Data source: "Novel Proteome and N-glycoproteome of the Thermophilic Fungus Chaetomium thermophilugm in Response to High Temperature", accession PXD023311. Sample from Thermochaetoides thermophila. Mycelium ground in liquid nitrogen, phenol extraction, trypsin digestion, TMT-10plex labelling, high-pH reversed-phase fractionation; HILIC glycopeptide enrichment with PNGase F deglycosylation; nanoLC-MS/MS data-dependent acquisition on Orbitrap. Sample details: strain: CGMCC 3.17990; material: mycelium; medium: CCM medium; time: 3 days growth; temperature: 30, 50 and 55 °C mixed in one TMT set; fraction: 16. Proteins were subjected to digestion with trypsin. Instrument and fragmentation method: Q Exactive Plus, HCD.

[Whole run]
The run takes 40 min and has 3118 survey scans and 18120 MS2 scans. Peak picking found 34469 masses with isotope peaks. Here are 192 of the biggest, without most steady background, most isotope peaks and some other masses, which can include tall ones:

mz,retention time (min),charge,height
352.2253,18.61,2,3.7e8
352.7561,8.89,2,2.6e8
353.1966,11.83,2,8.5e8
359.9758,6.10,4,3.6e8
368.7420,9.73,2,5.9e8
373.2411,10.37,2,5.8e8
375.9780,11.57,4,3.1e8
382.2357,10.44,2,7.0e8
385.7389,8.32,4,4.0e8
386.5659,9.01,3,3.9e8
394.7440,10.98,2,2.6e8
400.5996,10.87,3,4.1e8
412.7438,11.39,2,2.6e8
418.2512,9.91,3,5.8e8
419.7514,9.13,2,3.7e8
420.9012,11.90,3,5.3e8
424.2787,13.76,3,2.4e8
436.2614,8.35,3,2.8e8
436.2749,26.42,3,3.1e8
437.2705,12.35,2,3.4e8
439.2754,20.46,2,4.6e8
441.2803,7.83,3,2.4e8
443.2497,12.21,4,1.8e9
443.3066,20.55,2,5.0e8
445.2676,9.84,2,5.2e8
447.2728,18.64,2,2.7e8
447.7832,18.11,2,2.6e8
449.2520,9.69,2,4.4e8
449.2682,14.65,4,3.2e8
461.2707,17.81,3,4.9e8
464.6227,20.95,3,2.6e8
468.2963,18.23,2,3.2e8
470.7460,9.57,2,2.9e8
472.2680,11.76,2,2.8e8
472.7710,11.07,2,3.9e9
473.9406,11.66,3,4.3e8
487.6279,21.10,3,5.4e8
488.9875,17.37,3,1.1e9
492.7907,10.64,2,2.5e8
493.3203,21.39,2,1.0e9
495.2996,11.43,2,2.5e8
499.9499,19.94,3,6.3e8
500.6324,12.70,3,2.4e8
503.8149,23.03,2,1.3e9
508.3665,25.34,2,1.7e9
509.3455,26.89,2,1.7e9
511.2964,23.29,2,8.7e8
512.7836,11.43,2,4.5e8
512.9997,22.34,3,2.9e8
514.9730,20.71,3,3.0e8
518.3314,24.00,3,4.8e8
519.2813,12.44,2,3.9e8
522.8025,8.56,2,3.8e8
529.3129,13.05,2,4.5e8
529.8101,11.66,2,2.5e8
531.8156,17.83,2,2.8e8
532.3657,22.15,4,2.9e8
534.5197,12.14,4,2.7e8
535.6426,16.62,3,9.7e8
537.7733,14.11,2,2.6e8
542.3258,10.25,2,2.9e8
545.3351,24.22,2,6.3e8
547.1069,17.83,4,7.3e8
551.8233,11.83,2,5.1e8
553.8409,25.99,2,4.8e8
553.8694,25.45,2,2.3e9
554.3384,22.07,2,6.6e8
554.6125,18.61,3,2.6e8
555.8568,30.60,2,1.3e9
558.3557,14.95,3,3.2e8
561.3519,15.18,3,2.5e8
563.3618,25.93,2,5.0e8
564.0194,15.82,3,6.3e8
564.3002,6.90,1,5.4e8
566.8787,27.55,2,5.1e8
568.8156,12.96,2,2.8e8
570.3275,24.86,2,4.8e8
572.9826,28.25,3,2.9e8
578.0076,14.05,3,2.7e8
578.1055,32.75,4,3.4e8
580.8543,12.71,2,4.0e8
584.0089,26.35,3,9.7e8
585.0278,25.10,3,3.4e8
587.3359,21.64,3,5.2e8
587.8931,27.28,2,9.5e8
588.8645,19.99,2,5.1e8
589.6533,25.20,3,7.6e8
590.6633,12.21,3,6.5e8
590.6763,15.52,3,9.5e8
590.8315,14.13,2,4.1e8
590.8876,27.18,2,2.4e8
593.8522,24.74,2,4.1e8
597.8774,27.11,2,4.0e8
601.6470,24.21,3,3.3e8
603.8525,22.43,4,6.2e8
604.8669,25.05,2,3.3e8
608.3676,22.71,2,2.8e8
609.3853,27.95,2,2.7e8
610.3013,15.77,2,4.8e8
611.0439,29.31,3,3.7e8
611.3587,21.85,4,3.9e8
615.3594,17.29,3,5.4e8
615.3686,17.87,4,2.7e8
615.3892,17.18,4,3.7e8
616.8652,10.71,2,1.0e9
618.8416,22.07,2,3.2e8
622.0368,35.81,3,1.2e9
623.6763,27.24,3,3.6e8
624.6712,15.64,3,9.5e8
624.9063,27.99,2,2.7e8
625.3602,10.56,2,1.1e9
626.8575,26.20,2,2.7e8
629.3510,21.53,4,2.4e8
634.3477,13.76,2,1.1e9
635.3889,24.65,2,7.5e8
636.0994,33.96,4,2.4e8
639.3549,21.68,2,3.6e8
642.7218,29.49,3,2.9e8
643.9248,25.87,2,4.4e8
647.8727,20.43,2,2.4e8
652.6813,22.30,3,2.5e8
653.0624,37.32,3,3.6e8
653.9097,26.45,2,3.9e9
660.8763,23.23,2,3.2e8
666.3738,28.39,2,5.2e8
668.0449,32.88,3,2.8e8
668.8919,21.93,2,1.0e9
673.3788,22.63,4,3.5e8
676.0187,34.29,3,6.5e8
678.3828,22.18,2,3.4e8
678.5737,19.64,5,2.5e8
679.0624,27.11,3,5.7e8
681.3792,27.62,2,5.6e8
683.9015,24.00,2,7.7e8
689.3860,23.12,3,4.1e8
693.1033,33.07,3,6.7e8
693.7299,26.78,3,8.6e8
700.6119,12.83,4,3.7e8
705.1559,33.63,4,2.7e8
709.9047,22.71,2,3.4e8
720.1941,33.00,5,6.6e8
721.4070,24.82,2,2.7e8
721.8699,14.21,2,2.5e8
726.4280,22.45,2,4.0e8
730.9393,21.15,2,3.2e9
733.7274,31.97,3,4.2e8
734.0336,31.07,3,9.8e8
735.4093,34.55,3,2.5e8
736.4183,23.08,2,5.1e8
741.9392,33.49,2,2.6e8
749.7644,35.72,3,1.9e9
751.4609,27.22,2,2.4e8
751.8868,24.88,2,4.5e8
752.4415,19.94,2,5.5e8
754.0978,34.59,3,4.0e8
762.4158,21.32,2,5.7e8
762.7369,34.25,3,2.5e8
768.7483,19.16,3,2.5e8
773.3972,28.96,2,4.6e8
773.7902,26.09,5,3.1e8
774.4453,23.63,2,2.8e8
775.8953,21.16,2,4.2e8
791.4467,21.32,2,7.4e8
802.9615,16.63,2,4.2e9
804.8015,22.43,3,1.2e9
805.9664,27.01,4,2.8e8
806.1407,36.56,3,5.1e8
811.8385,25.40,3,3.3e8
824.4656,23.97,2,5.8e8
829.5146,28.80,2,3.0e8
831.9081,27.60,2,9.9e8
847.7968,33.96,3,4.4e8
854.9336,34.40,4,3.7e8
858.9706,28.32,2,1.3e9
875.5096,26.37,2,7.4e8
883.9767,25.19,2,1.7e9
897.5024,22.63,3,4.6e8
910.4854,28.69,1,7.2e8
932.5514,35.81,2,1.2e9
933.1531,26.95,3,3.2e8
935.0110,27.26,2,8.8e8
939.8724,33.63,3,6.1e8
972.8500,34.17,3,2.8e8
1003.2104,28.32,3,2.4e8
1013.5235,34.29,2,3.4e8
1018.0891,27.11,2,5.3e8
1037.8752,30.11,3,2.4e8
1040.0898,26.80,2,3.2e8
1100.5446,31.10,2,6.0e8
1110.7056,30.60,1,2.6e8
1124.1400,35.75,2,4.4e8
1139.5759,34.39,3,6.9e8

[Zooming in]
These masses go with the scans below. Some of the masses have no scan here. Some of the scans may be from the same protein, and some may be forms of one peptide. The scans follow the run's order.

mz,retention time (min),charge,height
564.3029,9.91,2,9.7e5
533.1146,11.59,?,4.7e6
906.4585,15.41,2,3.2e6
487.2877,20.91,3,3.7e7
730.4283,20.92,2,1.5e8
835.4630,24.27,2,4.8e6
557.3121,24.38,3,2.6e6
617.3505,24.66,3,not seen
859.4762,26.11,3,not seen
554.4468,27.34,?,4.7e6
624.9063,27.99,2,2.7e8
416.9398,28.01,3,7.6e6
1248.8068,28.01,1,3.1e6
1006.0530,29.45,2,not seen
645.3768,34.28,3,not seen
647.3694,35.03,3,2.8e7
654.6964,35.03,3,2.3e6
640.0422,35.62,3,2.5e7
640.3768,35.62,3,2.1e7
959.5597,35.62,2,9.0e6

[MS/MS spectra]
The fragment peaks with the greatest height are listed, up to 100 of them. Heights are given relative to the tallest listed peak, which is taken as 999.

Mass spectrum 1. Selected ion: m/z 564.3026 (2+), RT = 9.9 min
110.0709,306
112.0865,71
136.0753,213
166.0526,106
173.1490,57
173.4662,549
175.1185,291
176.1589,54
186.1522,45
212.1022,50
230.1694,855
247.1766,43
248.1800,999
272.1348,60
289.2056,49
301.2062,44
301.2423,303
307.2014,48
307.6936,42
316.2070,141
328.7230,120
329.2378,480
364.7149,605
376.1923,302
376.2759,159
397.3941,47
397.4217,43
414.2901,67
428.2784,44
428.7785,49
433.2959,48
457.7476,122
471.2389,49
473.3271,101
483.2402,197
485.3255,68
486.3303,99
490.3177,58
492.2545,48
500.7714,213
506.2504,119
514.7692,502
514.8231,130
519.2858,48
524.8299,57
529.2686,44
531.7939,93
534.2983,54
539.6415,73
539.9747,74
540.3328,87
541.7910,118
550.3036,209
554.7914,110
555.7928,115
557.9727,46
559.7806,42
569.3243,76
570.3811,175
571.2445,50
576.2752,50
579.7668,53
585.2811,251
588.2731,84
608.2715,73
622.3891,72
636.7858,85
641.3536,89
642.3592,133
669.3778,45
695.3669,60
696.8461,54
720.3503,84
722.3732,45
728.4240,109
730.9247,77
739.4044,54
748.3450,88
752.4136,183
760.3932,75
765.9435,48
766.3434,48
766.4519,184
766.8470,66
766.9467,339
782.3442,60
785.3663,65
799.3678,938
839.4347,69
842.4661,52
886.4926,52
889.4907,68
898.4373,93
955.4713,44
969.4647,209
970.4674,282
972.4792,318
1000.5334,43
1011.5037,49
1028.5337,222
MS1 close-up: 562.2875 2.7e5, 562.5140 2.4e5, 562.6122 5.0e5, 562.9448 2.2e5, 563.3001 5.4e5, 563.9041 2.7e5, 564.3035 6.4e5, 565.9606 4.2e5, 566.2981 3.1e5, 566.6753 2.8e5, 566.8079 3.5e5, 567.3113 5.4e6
Explained peaks:
| m/z | ion |
|---|---|
| 112.0865 | immonium R-NH3 |
| 175.1185 | y1 |
| 230.1694 | intact tag |
| 272.1348 | y2-NH3 |
| 301.2423 | a1 |
| 329.2378 | b1 |
| 376.1923 | y3 |
| 540.3328 | b3 |
| 555.7928 | precursor-NH3²⁺ |
| 571.2445 | y5-NH3 |
| 588.2731 | y5 |
| 752.4136 | b5 |
| 782.3442 | y7-NH3 |
| 799.3678 | y7 |
Best hit: (tmt)-VPNPDSNR - good
From: Exonuclease domain-containing protein (CTHT_0008960, G0S071, Chaetomium thermophilum)

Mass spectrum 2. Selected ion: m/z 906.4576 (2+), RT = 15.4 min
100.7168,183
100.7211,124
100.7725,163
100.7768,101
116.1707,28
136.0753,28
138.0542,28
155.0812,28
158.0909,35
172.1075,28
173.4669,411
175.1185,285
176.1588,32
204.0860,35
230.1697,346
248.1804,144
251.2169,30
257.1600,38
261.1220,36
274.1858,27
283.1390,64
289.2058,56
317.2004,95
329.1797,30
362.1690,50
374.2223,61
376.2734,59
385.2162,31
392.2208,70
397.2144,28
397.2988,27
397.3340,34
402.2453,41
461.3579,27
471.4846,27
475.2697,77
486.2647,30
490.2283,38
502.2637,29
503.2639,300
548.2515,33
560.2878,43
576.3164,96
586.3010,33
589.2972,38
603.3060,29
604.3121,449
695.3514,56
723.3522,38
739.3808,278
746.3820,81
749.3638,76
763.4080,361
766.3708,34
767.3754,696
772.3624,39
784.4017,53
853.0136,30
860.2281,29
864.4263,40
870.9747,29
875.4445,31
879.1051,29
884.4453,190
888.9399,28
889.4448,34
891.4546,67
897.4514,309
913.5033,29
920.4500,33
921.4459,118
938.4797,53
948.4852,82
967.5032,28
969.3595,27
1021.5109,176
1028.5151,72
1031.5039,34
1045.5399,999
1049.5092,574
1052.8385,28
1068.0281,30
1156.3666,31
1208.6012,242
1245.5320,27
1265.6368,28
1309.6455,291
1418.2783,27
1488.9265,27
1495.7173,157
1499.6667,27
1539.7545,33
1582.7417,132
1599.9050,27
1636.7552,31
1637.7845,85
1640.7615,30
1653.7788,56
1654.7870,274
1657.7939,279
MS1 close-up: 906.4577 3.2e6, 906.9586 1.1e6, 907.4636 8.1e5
Explained peaks:
| m/z | ion |
|---|---|
| 136.0753 | immonium Y |
| 155.0812 | int(PG) |
| 158.0909 | y1-NH3 |
| 175.1185 | y1 |
| 230.1697 | intact tag |
| 257.1600 | y2-NH3 |
| 261.1220 | int(YP) |
| 274.1858 | y2 |
| 283.1390 | int(PGQ) |
| 289.2058 | a1 |
| 317.2004 | b1 |
| 329.1797 | int(TGAV) |
| 362.1690 | int(TYP) |
| 374.2223 | b2 |
| 385.2162 | y4-NH3 |
| 402.2453 | y4 |
| 475.2697 | a3 |
| 486.2647 | y5-NH3 |
| 490.2283 | int(QPYT) |
| 503.2639 | b3 |
| 576.3164 | a4 |
| 586.3010 | b4-H2O |
| 589.2972 | int(PYTGAV) |
| 604.3121 | b4 |
| 739.3808 | a5 |
| 746.3820 | y7-NH3 |
| 749.3638 | b5-H2O |
| 763.4080 | y7 |
| 767.3754 | b5 |
| 864.4263 | b6 |
| 897.4514 | precursor-H2O²⁺ |
| 921.4459 | b7 |
| 948.4852 | y9 |
| 1021.5109 | a8 |
| 1028.5151 | y10-NH3 |
| 1031.5039 | b8-H2O |
| 1045.5399 | y10 |
| 1049.5092 | b8 |
| 1208.6012 | y11 |
| 1495.7173 | y14 |
| 1637.7845 | b14 |
Best hit: (tmt)-SGETYPGQPYTGAVR - firm
From: Tyrosine--tRNA ligase (CTHT_0059090, G0SD63, Chaetomium thermophilum)

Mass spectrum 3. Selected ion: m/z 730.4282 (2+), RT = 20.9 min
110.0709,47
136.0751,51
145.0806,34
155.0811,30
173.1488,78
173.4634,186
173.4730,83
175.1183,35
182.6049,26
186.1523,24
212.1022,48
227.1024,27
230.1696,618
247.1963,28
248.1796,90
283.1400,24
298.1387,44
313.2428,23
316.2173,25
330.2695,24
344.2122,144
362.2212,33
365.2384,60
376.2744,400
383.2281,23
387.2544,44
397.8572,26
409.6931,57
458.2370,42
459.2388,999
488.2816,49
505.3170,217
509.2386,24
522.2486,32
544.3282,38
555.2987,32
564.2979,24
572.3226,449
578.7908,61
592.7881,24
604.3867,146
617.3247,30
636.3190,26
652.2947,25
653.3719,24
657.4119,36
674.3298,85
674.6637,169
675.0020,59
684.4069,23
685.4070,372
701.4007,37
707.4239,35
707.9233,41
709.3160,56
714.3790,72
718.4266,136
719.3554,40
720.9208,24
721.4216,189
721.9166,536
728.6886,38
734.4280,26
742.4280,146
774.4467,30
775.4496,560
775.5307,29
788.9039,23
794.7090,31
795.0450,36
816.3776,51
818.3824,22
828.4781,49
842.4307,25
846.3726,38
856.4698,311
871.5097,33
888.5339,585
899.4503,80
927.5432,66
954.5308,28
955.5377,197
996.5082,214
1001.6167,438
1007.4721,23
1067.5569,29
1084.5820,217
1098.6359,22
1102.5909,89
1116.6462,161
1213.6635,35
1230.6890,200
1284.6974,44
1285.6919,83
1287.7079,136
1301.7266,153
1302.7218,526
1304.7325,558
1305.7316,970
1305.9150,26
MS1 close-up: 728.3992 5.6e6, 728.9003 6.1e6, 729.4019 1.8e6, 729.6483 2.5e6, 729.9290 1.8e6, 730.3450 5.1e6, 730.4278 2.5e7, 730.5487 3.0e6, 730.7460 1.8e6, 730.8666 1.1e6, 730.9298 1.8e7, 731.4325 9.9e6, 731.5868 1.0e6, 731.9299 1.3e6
Explained peaks:
| m/z | ion |
|---|---|
| 230.1696 | intact tag |
| 316.2173 | a1 |
| 344.2122 | b1 |
| 376.2744 | y1 |
| 459.2388 | b2 |
| 505.3170 | y2 |
| 544.3282 | a3 |
| 555.2987 | b3-NH3 |
| 572.3226 | b3 |
| 604.3867 | y3 |
| 657.4119 | a4 |
| 685.4070 | b4 |
| 701.4007 | y4-NH3 |
| 718.4266 | y4 |
| 721.4216 | precursor-H2O²⁺ |
| 721.9166 | precursor-NH3²⁺ |
| 742.4280 | b5 |
| 775.4496 | y5 |
| 828.4781 | a6 |
| 856.4698 | b6 |
| 871.5097 | y6-NH3 |
| 888.5339 | y6 |
| 927.5432 | a7 |
| 955.5377 | b7 |
| 1001.6167 | y7 |
| 1067.5569 | b8-NH3 |
| 1084.5820 | b8 |
| 1098.6359 | y8-H2O |
| 1116.6462 | y8 |
Best hit: (tmt)-NDILGNVEK(tmt) - firm
From: Putative glycolipid transporter protein (CTHT_0030870, G0S465, Chaetomium thermophilum)

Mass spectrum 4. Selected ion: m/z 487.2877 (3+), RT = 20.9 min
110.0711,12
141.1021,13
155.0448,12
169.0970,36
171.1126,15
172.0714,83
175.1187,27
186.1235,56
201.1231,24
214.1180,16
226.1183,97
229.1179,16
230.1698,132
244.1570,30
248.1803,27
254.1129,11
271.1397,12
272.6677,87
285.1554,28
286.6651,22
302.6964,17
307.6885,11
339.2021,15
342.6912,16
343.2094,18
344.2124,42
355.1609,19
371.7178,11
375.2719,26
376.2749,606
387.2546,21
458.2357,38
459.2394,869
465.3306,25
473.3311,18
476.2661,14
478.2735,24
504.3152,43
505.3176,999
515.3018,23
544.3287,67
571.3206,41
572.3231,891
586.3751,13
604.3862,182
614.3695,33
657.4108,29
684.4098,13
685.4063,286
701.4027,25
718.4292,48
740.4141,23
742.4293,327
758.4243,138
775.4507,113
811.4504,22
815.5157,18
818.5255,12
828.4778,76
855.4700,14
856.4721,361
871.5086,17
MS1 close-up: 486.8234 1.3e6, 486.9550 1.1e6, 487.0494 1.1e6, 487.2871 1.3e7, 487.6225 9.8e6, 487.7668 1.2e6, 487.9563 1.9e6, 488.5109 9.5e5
The same neutral mass as scan 3, in a different charge state and at about the same time. Recurring here: that scan's b4, b5, b6, y1, y2, y3, y4 and y5.
Explained peaks:
| m/z | ion |
|---|---|
| 171.1126 | int(LG) |
| 172.0714 | int(GN) |
| 186.1235 | int(NV-CO) |
| 201.1231 | int(DI-CO) |
| 214.1180 | int(NV) |
| 229.1179 | int(DI) |
| 230.1698 | intact tag |
| 244.1570 | y2-H2O²⁺ |
| 271.1397 | int(GNV) |
| 285.1554 | int(LGN) |
| 302.6964 | y3²⁺ |
| 344.2124 | b1 |
| 376.2749 | y1 |
| 459.2394 | b2 |
| 505.3176 | y2 |
| 544.3287 | a3 |
| 572.3231 | b3 |
| 586.3751 | y3-H2O |
| 604.3862 | y3 |
| 657.4108 | a4 |
| 685.4063 | b4 |
| 701.4027 | y4-NH3 |
| 718.4292 | y4 |
| 742.4293 | b5 |
| 758.4243 | y5-NH3 |
| 775.4507 | y5 |
| 828.4778 | a6 |
| 856.4721 | b6 |
| 871.5086 | y6-NH3 |
Best hit: (tmt)-NDILGNVEK(tmt) - firm
From: Putative glycolipid transporter protein (CTHT_0030870, G0S465, Chaetomium thermophilum)

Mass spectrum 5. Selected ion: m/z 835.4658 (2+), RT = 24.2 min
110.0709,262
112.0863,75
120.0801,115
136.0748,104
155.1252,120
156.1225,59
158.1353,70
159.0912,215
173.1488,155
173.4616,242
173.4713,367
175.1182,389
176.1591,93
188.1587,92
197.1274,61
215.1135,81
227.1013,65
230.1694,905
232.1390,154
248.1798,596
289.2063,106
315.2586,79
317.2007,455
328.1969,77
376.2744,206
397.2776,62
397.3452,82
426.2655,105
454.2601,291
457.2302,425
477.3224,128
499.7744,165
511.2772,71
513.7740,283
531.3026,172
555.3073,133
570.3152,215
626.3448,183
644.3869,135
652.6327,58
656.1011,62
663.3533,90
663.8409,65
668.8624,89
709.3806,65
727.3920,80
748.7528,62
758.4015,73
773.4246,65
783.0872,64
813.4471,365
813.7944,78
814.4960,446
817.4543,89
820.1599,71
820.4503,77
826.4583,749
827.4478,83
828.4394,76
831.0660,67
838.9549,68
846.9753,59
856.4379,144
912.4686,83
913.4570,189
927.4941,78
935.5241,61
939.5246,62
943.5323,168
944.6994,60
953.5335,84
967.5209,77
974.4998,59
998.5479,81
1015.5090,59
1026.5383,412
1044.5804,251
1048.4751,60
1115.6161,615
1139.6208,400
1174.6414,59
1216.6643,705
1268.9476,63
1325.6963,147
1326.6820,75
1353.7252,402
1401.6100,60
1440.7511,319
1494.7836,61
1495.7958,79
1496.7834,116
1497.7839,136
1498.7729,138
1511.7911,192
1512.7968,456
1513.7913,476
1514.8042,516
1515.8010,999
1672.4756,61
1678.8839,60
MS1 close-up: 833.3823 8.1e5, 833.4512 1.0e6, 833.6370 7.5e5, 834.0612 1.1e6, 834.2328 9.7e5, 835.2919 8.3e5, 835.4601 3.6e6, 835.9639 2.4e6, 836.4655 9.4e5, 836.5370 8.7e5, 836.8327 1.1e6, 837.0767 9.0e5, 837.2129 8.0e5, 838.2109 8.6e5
Explained peaks:
| m/z | ion |
|---|---|
| 110.0709 | immonium H |
| 112.0863 | immonium R-NH3 |
| 159.0912 | immonium W |
| 175.1182 | y1 |
| 215.1135 | y2-NH3 |
| 230.1694 | intact tag |
| 232.1390 | y2 |
| 289.2063 | a1 |
| 317.2007 | b1 |
| 328.1969 | y3-NH3 |
| 426.2655 | a2 |
| 454.2601 | b2 |
| 457.2302 | b7²⁺ |
| 513.7740 | b8²⁺ |
| 531.3026 | y4 |
| 555.3073 | b3 |
| 570.3152 | b9²⁺ |
| 626.3448 | b4 |
| 644.3869 | y5 |
| 663.3533 | b10²⁺ |
| 709.3806 | b5-H2O |
| 727.3920 | b5 |
| 814.4960 | y7 |
| 826.4583 | precursor-H2O²⁺ |
| 828.4394 | a6 |
| 856.4379 | b6 |
| 913.4570 | b7 |
| 943.5323 | y8 |
| 998.5479 | a8 |
| 1026.5383 | b8 |
| 1044.5804 | y9 |
| 1115.6161 | y10 |
| 1139.6208 | b9 |
| 1216.6643 | y11 |
| 1325.6963 | b10 |
| 1353.7252 | y12 |
| 1495.7958 | b12 |
Best hit: (tmt)-SHTATEGLLWLGR - firm
From: Putative glycolipid transporter protein (CTHT_0030870, G0S465, Chaetomium thermophilum)

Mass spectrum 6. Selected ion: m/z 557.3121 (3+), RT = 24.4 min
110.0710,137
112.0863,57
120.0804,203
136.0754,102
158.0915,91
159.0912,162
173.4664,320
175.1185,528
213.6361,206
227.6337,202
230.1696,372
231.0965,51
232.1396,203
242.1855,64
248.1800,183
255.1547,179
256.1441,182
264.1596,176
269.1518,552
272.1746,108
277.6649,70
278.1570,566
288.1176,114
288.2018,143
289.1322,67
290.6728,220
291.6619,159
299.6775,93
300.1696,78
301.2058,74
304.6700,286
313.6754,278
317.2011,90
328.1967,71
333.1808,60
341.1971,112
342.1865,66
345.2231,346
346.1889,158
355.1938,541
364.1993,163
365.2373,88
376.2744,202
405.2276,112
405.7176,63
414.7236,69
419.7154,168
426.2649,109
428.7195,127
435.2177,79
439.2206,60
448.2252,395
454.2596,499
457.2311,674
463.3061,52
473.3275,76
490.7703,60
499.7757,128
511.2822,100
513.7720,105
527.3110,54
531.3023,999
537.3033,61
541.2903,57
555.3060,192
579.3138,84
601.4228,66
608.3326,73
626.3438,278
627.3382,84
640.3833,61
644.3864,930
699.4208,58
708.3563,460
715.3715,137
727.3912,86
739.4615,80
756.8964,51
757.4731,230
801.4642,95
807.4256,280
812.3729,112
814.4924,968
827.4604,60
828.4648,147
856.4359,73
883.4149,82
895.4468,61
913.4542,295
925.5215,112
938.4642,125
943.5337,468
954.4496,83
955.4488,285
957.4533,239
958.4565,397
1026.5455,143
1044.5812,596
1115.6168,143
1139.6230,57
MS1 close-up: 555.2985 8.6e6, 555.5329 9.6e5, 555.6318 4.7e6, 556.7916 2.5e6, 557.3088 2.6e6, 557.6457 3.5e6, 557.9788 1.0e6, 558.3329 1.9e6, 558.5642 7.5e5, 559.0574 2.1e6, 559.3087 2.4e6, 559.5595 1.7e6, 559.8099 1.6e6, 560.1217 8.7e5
The same neutral mass as scan 5, at another charge and at about the same time. The peaks in common include scan 5's y1, y2, y4, y5, y7, y8, y9 and y10.
Explained peaks:
| m/z | ion |
|---|---|
| 110.0710 | immonium H |
| 112.0863 | immonium R-NH3 |
| 158.0915 | y1-NH3 |
| 159.0912 | immonium W |
| 175.1185 | y1 |
| 227.6337 | b2²⁺ |
| 230.1696 | intact tag |
| 231.0965 | int(TE) |
| 232.1396 | y2 |
| 269.1518 | b3-H2O²⁺ |
| 272.1746 | int(LW-CO) |
| 278.1570 | b3²⁺ |
| 288.1176 | int(TEG) |
| 300.1696 | int(LW) |
| 304.6700 | b4-H2O²⁺ |
| 313.6754 | b4²⁺ |
| 317.2011 | b1 |
| 328.1967 | y3-NH3 |
| 345.2231 | y3 |
| 355.1938 | b5-H2O²⁺ |
| 364.1993 | b5²⁺ |
| 419.7154 | b6-H2O²⁺ |
| 426.2649 | a2 |
| 428.7195 | b6²⁺ |
| 448.2252 | b7-H2O²⁺ |
| 454.2596 | b2 |
| 457.2311 | b7²⁺ |
| 513.7720 | b8²⁺ |
| 527.3110 | a3 |
| 531.3023 | y4 |
| 555.3060 | b3 |
| 608.3326 | b4-H2O |
| 626.3438 | b4 |
| 644.3864 | y5 |
| 727.3912 | b5 |
| 757.4731 | y6 |
| 814.4924 | y7 |
| 856.4359 | b6 |
| 895.4468 | b7-H2O |
| 913.4542 | b7 |
| 925.5215 | y8-H2O |
| 943.5337 | y8 |
| 1026.5455 | b8 |
| 1044.5812 | y9 |
| 1115.6168 | y10 |
| 1139.6230 | b9 |
Best hit: (tmt)-SHTATEGLLWLGR - firm
From: Putative glycolipid transporter protein (CTHT_0030870, G0S465, Chaetomium thermophilum)
Likely interfering peptide: (tmt)-AFMEVMR [z=2] - y3 405.2276, b3 579.3138, b4 708.3563, b5 807.4256, y6 812.3729, b6 938.4642

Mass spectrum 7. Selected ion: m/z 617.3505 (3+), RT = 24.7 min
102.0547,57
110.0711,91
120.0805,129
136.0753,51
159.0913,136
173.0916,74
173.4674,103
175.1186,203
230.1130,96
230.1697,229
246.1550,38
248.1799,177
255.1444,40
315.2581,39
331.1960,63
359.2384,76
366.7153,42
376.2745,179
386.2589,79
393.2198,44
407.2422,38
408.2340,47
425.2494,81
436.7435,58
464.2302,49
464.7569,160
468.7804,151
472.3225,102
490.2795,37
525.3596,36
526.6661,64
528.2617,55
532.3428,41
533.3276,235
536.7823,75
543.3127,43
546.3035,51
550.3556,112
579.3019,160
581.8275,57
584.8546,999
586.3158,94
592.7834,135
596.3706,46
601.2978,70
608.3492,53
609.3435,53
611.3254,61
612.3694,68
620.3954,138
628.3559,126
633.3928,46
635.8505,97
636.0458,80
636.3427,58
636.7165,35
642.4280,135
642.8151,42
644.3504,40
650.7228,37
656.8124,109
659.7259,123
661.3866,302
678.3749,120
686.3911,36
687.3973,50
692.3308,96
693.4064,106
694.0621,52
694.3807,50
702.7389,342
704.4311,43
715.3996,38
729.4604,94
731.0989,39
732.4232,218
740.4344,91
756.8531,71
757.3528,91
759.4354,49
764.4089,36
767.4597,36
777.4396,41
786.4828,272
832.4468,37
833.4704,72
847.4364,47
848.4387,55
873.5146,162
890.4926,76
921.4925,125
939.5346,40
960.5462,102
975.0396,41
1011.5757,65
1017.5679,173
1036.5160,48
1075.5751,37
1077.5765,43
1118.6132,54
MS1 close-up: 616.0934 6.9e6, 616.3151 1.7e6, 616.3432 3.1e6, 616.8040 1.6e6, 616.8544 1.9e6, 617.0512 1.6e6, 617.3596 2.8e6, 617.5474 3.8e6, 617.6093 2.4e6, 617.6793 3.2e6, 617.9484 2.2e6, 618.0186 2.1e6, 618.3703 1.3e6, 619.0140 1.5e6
Explained peaks:
| m/z | ion |
|---|---|
| 120.0805 | immonium F |
| 175.1186 | y1 |
| 230.1130 | int(ATG) |
| 230.1697 | intact tag |
| 246.1550 | y2 |
| 359.2384 | y3 |
| 386.2589 | b2 |
| 472.3225 | y4 |
| 533.3276 | b3 |
| 633.3928 | a4 |
| 642.4280 | y6 |
| 661.3866 | b4 |
| 704.4311 | a5 |
| 715.3996 | b5-NH3 |
| 729.4604 | y7 |
| 732.4232 | b5 |
| 786.4828 | y8 |
| 833.4704 | b6 |
| 873.5146 | y9 |
| 890.4926 | b7 |
| 960.5462 | y10 |
| 1017.5679 | y11 |
| 1118.6132 | y12 |
Best hit: (tmt)-VGFQATGSSGSGILLAR - firm
From: Ysc84 actin-binding domain-containing protein (CTHT_0020290, G0S3A4, Chaetomium thermophilum)

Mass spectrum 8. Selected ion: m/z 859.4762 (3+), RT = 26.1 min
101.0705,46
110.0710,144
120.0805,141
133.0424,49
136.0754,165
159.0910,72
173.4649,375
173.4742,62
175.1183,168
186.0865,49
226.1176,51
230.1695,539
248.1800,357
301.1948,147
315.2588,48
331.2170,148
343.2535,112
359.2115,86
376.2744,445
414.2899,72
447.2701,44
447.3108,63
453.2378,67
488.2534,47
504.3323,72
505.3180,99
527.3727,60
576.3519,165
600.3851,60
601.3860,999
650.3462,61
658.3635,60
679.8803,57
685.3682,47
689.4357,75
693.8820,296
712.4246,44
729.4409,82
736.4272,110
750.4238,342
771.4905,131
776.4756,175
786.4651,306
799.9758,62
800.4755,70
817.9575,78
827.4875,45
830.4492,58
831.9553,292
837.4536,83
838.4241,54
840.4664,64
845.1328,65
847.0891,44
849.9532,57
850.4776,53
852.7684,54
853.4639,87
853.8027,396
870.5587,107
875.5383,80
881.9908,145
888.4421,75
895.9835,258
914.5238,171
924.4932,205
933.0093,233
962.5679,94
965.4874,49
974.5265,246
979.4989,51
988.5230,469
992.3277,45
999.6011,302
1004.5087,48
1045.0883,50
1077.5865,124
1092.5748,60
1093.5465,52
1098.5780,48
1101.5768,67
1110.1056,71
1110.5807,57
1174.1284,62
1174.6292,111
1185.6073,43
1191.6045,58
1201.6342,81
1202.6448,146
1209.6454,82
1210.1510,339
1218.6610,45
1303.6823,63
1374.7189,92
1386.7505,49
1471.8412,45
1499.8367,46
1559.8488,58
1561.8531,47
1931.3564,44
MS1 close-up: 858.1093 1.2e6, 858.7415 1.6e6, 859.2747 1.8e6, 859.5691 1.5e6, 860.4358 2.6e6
Explained peaks:
| m/z | ion |
|---|---|
| 101.0705 | immonium Q |
| 120.0805 | immonium F |
| 136.0754 | immonium Y |
| 186.0865 | int(QG) |
| 226.1176 | int(QP) |
| 230.1695 | intact tag |
| 301.1948 | y3²⁺ |
| 331.2170 | a1 |
| 359.2115 | b1 |
| 376.2744 | y1 |
| 453.2378 | b5²⁺ |
| 488.2534 | b2 |
| 504.3323 | y2 |
| 601.3860 | y3 |
| 658.3635 | b9²⁺ |
| 685.3682 | b10-NH3²⁺ |
| 693.8820 | b10²⁺ |
| 729.4409 | y4 |
| 750.4238 | b11²⁺ |
| 786.4651 | y5 |
| 831.9553 | b12²⁺ |
| 853.8027 | precursor-NH3³⁺ |
| 888.4421 | b5-NH3 |
| 895.9835 | b13²⁺ |
| 914.5238 | y6 |
| 924.4932 | b14²⁺ |
| 988.5230 | b15²⁺ |
| 1045.0883 | y16²⁺ |
| 1077.5865 | y7 |
| 1092.5748 | b17-NH3²⁺ |
| 1098.5780 | b7-NH3 |
| 1185.6073 | b8-NH3 |
| 1386.7505 | b10 |
| 1471.8412 | a11 |
| 1499.8367 | b11 |
Best hit: (tmt)-EENFRPLSLALYQGQPQK(tmt) - firm
From: Peptidyl-prolyl cis-trans isomerase-like 1 (CTHT_0059490, G0SES0, Chaetomium thermophilum)

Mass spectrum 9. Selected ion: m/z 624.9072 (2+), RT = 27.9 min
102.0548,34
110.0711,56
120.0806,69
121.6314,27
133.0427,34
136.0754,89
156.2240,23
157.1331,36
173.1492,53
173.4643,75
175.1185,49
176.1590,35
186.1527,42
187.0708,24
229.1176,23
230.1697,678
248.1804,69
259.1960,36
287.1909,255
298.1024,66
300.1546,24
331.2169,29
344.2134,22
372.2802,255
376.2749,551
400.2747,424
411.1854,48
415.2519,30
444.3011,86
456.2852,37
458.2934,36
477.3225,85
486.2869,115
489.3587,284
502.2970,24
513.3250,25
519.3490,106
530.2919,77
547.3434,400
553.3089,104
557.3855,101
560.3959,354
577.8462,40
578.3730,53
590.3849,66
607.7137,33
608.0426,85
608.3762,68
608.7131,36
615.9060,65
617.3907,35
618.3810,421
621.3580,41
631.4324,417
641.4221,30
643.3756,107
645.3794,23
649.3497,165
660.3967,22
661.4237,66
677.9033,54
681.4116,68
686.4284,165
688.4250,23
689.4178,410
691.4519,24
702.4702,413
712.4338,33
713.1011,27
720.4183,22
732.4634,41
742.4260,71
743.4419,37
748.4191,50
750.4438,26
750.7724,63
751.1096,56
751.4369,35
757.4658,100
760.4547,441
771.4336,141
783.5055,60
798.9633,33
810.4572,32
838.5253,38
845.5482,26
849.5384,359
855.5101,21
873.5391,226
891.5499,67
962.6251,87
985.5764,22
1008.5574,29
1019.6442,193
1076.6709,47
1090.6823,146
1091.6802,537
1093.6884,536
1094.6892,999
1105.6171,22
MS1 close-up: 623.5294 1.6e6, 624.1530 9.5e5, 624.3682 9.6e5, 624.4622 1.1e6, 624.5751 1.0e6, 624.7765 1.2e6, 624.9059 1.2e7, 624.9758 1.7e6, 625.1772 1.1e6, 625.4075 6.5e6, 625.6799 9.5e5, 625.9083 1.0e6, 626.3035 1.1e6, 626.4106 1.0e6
Explained peaks:
| m/z | ion |
|---|---|
| 120.0806 | immonium F |
| 230.1697 | intact tag |
| 259.1960 | a1 |
| 287.1909 | b1 |
| 372.2802 | a2 |
| 376.2749 | y1 |
| 400.2747 | b2 |
| 489.3587 | y2 |
| 519.3490 | a3 |
| 547.3434 | b3 |
| 560.3959 | y3 |
| 590.3849 | a4 |
| 615.9060 | precursor-H2O²⁺ |
| 618.3810 | b4 |
| 631.4324 | y4 |
| 661.4237 | a5 |
| 689.4178 | b5 |
| 702.4702 | y5 |
| 732.4634 | a6 |
| 760.4547 | b6 |
| 845.5482 | a7 |
| 849.5384 | y6 |
| 873.5391 | b7 |
| 962.6251 | y7 |
Best hit: (tmt)-GLFAAALK(tmt) - firm
From: Putative glycolipid transporter protein (CTHT_0030870, G0S465, Chaetomium thermophilum)

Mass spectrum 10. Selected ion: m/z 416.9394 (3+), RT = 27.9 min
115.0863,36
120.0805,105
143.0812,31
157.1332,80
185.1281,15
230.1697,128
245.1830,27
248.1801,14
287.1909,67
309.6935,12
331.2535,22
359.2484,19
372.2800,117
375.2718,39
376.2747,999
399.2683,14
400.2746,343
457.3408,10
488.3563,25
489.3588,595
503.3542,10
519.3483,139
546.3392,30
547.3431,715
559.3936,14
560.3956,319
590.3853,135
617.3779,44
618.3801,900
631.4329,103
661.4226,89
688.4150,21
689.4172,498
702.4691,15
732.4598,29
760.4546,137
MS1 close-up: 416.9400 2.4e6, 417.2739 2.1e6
Same neutral mass as scan 9, in a different charge state and at about the same time. Recurring here: that scan's b4, b5, b6, y1, y2, y3, y4 and y5.
Explained peaks:
| m/z | ion |
|---|---|
| 115.0863 | int(AA-CO) |
| 120.0805 | immonium F |
| 143.0812 | int(AA) |
| 157.1332 | int(AL-CO) |
| 185.1281 | int(AL) |
| 230.1697 | intact tag |
| 245.1830 | y2²⁺ |
| 287.1909 | b1 |
| 359.2484 | y1-NH3 |
| 372.2800 | a2 |
| 376.2747 | y1 |
| 400.2746 | b2 |
| 489.3588 | y2 |
| 519.3483 | a3 |
| 547.3431 | b3 |
| 560.3956 | y3 |
| 590.3853 | a4 |
| 618.3801 | b4 |
| 631.4329 | y4 |
| 661.4226 | a5 |
| 689.4172 | b5 |
| 702.4691 | y5 |
| 732.4598 | a6 |
| 760.4546 | b6 |
Best hit: (tmt)-GLFAAALK(tmt) - firm
From: Putative glycolipid transporter protein (CTHT_0030870, G0S465, Chaetomium thermophilum)

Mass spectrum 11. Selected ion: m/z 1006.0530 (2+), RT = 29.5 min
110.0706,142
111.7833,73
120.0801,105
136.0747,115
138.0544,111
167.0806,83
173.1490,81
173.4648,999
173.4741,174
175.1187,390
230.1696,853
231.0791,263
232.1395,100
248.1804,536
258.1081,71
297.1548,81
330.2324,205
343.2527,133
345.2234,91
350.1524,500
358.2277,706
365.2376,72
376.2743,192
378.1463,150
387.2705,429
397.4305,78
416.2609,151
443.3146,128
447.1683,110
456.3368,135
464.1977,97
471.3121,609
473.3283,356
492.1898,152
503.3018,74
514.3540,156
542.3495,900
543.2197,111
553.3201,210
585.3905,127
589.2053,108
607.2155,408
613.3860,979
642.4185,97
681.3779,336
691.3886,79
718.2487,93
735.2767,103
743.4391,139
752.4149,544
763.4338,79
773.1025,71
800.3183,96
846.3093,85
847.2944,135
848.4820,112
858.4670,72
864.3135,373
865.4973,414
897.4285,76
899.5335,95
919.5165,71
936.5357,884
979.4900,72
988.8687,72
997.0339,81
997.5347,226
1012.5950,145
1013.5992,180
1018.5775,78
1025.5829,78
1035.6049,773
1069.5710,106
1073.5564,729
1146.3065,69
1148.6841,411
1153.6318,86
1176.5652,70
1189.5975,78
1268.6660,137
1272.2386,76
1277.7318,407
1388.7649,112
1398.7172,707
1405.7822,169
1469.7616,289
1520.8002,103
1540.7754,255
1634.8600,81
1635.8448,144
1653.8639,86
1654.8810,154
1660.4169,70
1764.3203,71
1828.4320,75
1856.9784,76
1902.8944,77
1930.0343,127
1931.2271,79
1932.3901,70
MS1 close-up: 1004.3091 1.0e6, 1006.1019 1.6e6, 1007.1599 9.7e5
Explained peaks:
| m/z | ion |
|---|---|
| 175.1187 | y1 |
| 230.1696 | intact tag |
| 330.2324 | a1 |
| 358.2277 | b1 |
| 387.2705 | y3 |
| 443.3146 | a2 |
| 471.3121 | b2 |
| 514.3540 | a3 |
| 542.3495 | b3 |
| 585.3905 | a4 |
| 613.3860 | b4 |
| 743.4391 | y6 |
| 858.4670 | y7 |
| 997.5347 | precursor-NH3²⁺ |
| 1025.5829 | b8 |
| 1073.5564 | y9 |
| 1153.6318 | b9 |
| 1268.6660 | b10 |
| 1398.7172 | y12 |
| 1469.7616 | y13 |
| 1653.8639 | y15 |
| 1654.8810 | y15 M+1 |
Best hit: (tmt)-QLAAPLDSQN(deam)LQDLVR - firm
From: Putative glycolipid transporter protein (CTHT_0030870, G0S465, Chaetomium thermophilum)

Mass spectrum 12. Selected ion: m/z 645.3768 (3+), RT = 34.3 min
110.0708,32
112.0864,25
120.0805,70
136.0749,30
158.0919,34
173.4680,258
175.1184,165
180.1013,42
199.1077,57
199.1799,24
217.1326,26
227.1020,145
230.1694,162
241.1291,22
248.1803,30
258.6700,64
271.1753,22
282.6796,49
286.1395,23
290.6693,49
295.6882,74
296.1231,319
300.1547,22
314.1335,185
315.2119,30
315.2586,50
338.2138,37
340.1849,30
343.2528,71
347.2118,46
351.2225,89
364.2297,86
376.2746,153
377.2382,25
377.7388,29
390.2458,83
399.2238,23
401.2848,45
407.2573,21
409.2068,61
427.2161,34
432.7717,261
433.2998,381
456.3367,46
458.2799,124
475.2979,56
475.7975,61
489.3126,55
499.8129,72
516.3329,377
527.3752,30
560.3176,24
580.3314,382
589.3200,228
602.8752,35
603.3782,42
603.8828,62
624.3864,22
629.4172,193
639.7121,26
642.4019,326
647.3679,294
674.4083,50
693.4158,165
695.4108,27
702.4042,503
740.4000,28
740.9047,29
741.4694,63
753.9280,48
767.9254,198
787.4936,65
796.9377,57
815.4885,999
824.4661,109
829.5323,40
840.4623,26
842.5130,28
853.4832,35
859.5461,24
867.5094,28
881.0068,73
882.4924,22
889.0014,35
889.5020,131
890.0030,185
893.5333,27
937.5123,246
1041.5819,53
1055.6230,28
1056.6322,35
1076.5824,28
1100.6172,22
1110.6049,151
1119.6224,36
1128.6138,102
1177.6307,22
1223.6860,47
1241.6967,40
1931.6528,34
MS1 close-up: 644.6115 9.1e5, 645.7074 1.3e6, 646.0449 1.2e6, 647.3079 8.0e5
Explained peaks:
| m/z | ion |
|---|---|
| 230.1694 | intact tag |
| 258.6700 | y3-CH4SO²⁺ |
| 290.6693 | y3²⁺ |
| 296.1231 | int(PES-H2O) |
| 314.1335 | int(PES) |
| 315.2119 | y4-CH4SO²⁺ |
| 315.2586 | a1 |
| 340.1849 | int(LPE) |
| 343.2528 | b1 |
| 347.2118 | y4²⁺ |
| 376.2746 | y1 |
| 427.2161 | int(LPES) |
| 433.2998 | y2 |
| 458.2799 | b2 |
| 516.3329 | y3-CH4SO |
| 560.3176 | y8²⁺ |
| 580.3314 | y3 |
| 589.3200 | b3 |
| 629.4172 | y4-CH4SO |
| 674.4083 | a4 |
| 693.4158 | y4 |
| 702.4042 | b4 |
| 787.4936 | a5 |
| 815.4885 | b5 |
| 829.5323 | y6-CH4SO |
| 893.5333 | y6 |
| 1041.5819 | b7 |
| 1055.6230 | y8-CH4SO |
| 1056.6322 | y8-CH4SO M+1 |
| 1100.6172 | a8 |
| 1110.6049 | b8-H2O |
| 1119.6224 | y8 |
| 1128.6138 | b8 |
| 1223.6860 | b9-H2O |
| 1241.6967 | b9 |
Best hit: (tmt)-IDMILPESLIM(ox)GK(tmt) - firm
From: Tyrosine--tRNA ligase (CTHT_0059090, G0SD63, Chaetomium thermophilum)

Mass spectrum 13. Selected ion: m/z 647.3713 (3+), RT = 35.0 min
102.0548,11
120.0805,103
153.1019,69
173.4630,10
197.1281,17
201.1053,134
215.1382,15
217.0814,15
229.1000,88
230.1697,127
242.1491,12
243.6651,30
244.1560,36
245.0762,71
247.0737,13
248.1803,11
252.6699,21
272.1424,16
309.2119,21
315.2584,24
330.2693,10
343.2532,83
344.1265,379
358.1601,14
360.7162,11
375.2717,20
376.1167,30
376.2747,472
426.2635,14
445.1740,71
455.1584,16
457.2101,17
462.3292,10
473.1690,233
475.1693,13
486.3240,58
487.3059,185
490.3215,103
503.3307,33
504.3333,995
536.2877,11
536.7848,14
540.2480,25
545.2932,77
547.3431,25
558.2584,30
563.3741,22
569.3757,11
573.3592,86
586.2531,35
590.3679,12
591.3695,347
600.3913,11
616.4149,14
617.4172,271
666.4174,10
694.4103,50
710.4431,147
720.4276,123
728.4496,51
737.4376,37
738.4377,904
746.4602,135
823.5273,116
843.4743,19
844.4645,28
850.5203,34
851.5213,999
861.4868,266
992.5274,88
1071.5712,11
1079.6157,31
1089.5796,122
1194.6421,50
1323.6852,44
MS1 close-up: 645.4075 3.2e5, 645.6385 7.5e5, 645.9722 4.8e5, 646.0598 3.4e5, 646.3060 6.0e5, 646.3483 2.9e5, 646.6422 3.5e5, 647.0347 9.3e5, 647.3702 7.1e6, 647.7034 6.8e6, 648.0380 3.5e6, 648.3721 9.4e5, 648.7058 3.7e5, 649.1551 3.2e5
Explained peaks:
| m/z | ion |
|---|---|
| 102.0548 | immonium E |
| 120.0805 | immonium F |
| 201.1053 | int(PM-CO) |
| 217.0814 | int(DE-CO) |
| 229.1000 | int(PM) |
| 230.1697 | intact tag |
| 242.1491 | int(IQ) |
| 244.1560 | y2-NH3²⁺ |
| 245.0762 | int(DE) |
| 247.0737 | int(MD) |
| 252.6699 | y2²⁺ |
| 309.2119 | y3²⁺ |
| 315.2584 | a1 |
| 343.2532 | b1 |
| 344.1265 | int(PMD) |
| 358.1601 | int(DEI) |
| 376.1167 | int(MDE) |
| 376.2747 | y1 |
| 457.2101 | int(LPMD) |
| 462.3292 | a2 |
| 473.1690 | int(PMDE) |
| 486.3240 | y2-H2O |
| 487.3059 | y2-NH3 |
| 490.3215 | b2 |
| 504.3333 | y2 |
| 536.2877 | y7-H2O²⁺ |
| 536.7848 | y7-NH3²⁺ |
| 545.2932 | y7²⁺ |
| 563.3741 | a3 |
| 573.3592 | b3-H2O |
| 586.2531 | int(PMDEI) |
| 591.3695 | b3 |
| 600.3913 | y3-NH3 |
| 617.4172 | y3 |
| 710.4431 | a4 |
| 720.4276 | b4-H2O |
| 728.4496 | y4-H2O |
| 738.4377 | b4 |
| 746.4602 | y4 |
| 823.5273 | a5 |
| 843.4743 | y5-H2O |
| 844.4645 | y5-NH3 |
| 851.5213 | b5 |
| 861.4868 | y5 |
| 992.5274 | y6 |
| 1071.5712 | y7-H2O |
| 1079.6157 | b7 |
| 1089.5796 | y7 |
| 1194.6421 | b8 |
| 1323.6852 | b9 |
Best hit: (tmt)-LFTFLPMDEIQK(tmt) - firm
From: Tyrosine--tRNA ligase (CTHT_0059090, G0SD63, Chaetomium thermophilum)

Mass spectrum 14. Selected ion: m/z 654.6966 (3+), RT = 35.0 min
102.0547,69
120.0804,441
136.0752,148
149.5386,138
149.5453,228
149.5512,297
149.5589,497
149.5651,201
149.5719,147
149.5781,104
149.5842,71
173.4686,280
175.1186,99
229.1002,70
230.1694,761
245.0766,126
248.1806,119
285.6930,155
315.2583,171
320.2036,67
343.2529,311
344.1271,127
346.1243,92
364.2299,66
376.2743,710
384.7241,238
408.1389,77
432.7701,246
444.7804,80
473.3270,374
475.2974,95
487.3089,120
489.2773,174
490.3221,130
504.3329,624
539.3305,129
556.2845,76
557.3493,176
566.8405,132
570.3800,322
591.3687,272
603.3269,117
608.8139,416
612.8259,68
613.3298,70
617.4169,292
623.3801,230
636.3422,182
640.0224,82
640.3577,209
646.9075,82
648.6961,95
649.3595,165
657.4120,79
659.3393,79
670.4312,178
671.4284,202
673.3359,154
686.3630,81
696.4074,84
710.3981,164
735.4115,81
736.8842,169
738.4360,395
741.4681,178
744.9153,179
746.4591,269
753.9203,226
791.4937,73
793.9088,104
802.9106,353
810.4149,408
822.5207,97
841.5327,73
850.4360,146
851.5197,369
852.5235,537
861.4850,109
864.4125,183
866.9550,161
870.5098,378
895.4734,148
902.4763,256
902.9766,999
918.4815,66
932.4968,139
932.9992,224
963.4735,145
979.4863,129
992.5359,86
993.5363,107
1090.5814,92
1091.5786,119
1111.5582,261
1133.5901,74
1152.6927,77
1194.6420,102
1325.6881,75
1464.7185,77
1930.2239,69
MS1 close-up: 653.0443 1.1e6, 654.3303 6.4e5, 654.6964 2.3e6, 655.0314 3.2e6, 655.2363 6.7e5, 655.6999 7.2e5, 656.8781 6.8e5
Explained peaks: none made
Best hit: no confident match

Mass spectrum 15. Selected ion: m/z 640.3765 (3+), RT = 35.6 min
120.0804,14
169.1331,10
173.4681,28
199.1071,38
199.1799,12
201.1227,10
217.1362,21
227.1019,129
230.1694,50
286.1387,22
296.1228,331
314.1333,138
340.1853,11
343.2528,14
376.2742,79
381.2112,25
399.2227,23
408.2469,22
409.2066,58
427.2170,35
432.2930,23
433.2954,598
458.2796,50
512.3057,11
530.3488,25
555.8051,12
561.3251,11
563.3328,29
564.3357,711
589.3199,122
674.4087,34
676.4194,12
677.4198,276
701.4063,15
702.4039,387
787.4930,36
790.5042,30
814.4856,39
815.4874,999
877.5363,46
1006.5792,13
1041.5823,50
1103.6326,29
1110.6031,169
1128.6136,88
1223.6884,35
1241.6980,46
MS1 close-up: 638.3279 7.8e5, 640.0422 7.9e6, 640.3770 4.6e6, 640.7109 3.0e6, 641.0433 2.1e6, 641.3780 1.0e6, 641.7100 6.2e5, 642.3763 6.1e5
Explained peaks:
| m/z | ion |
|---|---|
| 199.1071 | int(PE-CO) |
| 201.1227 | int(SL) |
| 227.1019 | int(PE) |
| 230.1694 | intact tag |
| 296.1228 | int(PES-H2O) |
| 314.1333 | int(PES) |
| 340.1853 | int(LPE) |
| 343.2528 | b1 |
| 376.2742 | y1 |
| 427.2170 | int(LPES) |
| 433.2954 | y2 |
| 458.2796 | b2 |
| 561.3251 | a3 |
| 564.3357 | y3 |
| 589.3199 | b3 |
| 674.4087 | a4 |
| 677.4198 | y4 |
| 702.4039 | b4 |
| 787.4930 | a5 |
| 790.5042 | y5 |
| 815.4874 | b5 |
| 877.5363 | y6 |
| 1006.5792 | y7 |
| 1041.5823 | b7 |
| 1103.6326 | y8 |
| 1110.6031 | b8-H2O |
| 1128.6136 | b8 |
| 1223.6884 | b9-H2O |
| 1241.6980 | b9 |
Best hit: (tmt)-IDMILPESLIMGK(tmt) isolated at M+1 - firm
From: Tyrosine--tRNA ligase (CTHT_0059090, G0SD63, Chaetomium thermophilum)

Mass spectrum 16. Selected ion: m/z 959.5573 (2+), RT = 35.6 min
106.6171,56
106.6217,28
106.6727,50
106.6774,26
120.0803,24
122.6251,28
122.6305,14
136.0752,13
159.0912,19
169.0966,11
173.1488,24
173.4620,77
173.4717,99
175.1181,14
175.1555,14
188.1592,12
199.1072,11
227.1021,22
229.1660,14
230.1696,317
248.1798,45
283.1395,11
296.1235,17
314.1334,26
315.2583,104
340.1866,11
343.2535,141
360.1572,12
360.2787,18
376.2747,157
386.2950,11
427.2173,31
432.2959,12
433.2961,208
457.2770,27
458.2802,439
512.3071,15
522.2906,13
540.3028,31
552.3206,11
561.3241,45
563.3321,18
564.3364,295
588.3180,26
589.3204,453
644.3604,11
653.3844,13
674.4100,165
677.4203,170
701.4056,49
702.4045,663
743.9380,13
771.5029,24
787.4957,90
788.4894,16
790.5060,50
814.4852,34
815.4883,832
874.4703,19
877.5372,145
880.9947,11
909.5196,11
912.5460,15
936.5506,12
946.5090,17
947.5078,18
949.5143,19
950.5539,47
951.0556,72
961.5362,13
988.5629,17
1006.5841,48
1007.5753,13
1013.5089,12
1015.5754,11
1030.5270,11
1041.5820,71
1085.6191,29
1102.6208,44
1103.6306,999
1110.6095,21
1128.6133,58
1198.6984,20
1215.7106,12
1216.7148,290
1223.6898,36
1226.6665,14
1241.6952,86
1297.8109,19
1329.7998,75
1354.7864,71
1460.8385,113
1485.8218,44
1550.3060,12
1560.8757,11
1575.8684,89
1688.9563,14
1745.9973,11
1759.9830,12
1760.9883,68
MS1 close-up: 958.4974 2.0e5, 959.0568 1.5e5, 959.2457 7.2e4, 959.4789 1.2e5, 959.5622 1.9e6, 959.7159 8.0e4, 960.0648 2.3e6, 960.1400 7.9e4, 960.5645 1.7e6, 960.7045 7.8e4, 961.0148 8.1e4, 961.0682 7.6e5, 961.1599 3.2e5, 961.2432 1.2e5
Against scan 12, the neutral mass is about 16.01 Da lighter. Shared peaks include scan 12's b3, b4, b5, b7, b8, b9, y1 and y2. Moved by the same mass, divided by the ion's charge: scan 12's y3 to 564.3364, y4 to 677.4203, y6 to 877.5372, y8 to 1103.6306, y8²⁺ to 552.3206.
Explained peaks:
| m/z | ion |
|---|---|
| 199.1072 | int(PE-CO) |
| 227.1021 | int(PE) |
| 230.1696 | intact tag |
| 296.1235 | int(PES-H2O) |
| 314.1334 | int(PES) |
| 315.2583 | a1 |
| 340.1866 | int(LPE) |
| 343.2535 | b1 |
| 360.1572 | int(DMI) |
| 376.2747 | y1 |
| 427.2173 | int(LPES) |
| 433.2961 | y2 |
| 458.2802 | b2 |
| 540.3028 | int(PESLI) |
| 552.3206 | y8²⁺ |
| 561.3241 | a3 |
| 564.3364 | y3 |
| 589.3204 | b3 |
| 674.4100 | a4 |
| 677.4203 | y4 |
| 702.4045 | b4 |
| 787.4957 | a5 |
| 790.5060 | y5 |
| 815.4883 | b5 |
| 877.5372 | y6 |
| 912.5460 | b6 |
| 950.5539 | precursor-H2O²⁺ |
| 951.0556 | precursor-H2O²⁺ M+1 |
| 988.5629 | y7-H2O |
| 1006.5841 | y7 |
| 1041.5820 | b7 |
| 1085.6191 | y8-H2O |
| 1103.6306 | y8 |
| 1110.6095 | b8-H2O |
| 1128.6133 | b8 |
| 1198.6984 | y9-H2O |
| 1216.7148 | y9 |
| 1223.6898 | b9-H2O |
| 1241.6952 | b9 |
| 1329.7998 | y10 |
| 1354.7864 | b10 |
| 1460.8385 | y11 |
| 1485.8218 | b11 |
| 1575.8684 | y12 |
Best hit: (tmt)-IDMILPESLIMGK(tmt) - firm
From: Tyrosine--tRNA ligase (CTHT_0059090, G0SD63, Chaetomium thermophilum)

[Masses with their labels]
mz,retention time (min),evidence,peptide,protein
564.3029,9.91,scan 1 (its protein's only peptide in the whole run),(tmt)-VPNPDSNR,Exonuclease domain-containing protein (G0S071) (rests on one peptide)
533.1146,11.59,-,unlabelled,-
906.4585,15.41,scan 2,(tmt)-SGETYPGQPYTGAVR,Tyrosine--tRNA ligase (G0SD63)
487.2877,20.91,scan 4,(tmt)-NDILGNVEK(tmt),Putative glycolipid transporter protein (G0S465)
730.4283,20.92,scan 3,(tmt)-NDILGNVEK(tmt),Putative glycolipid transporter protein (G0S465)
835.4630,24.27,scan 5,(tmt)-SHTATEGLLWLGR,Putative glycolipid transporter protein (G0S465)
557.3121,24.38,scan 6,(tmt)-SHTATEGLLWLGR,Putative glycolipid transporter protein (G0S465)
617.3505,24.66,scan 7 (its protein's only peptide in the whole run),(tmt)-VGFQATGSSGSGILLAR,Ysc84 actin-binding domain-containing protein (G0S3A4) (rests on one peptide)
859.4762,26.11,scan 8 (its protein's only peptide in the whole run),(tmt)-EENFRPLSLALYQGQPQK(tmt),Peptidyl-prolyl cis-trans isomerase-like 1 (G0SES0) (rests on one peptide)
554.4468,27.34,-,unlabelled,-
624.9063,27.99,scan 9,(tmt)-GLFAAALK(tmt),Putative glycolipid transporter protein (G0S465)
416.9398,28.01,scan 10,(tmt)-GLFAAALK(tmt),Putative glycolipid transporter protein (G0S465)
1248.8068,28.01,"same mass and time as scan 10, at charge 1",(tmt)-GLFAAALK(tmt),Putative glycolipid transporter protein (G0S465)
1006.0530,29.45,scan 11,(tmt)-QLAAPLDSQN(deam)LQDLVR,Putative glycolipid transporter protein (G0S465)
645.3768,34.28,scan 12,(tmt)-IDMILPESLIM(ox)GK(tmt),Tyrosine--tRNA ligase (G0SD63)
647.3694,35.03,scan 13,(tmt)-LFTFLPMDEIQK(tmt),Tyrosine--tRNA ligase (G0SD63)
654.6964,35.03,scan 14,unlabelled,-
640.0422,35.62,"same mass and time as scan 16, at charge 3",(tmt)-IDMILPESLIMGK(tmt),Tyrosine--tRNA ligase (G0SD63)
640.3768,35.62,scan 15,(tmt)-IDMILPESLIMGK(tmt) isolated at M+1,Tyrosine--tRNA ligase (G0SD63)
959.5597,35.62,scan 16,(tmt)-IDMILPESLIMGK(tmt),Tyrosine--tRNA ligase (G0SD63)

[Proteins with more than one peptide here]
- Scans 2, 12, 13, 15 and 16: 3 peptides of Tyrosine--tRNA ligase (CTHT_0059090, G0SD63, Chaetomium thermophilum). These scans cover residues 361-372, 449-461 and 555-569 of its 648 residues.
- Scans 3, 4, 5, 6, 9, 10 and 11: 4 peptides of Putative glycolipid transporter protein (CTHT_0030870, G0S465, Chaetomium thermophilum). These scans cover residues 61-69, 74-89, 96-108 and 150-157 of its 206 residues.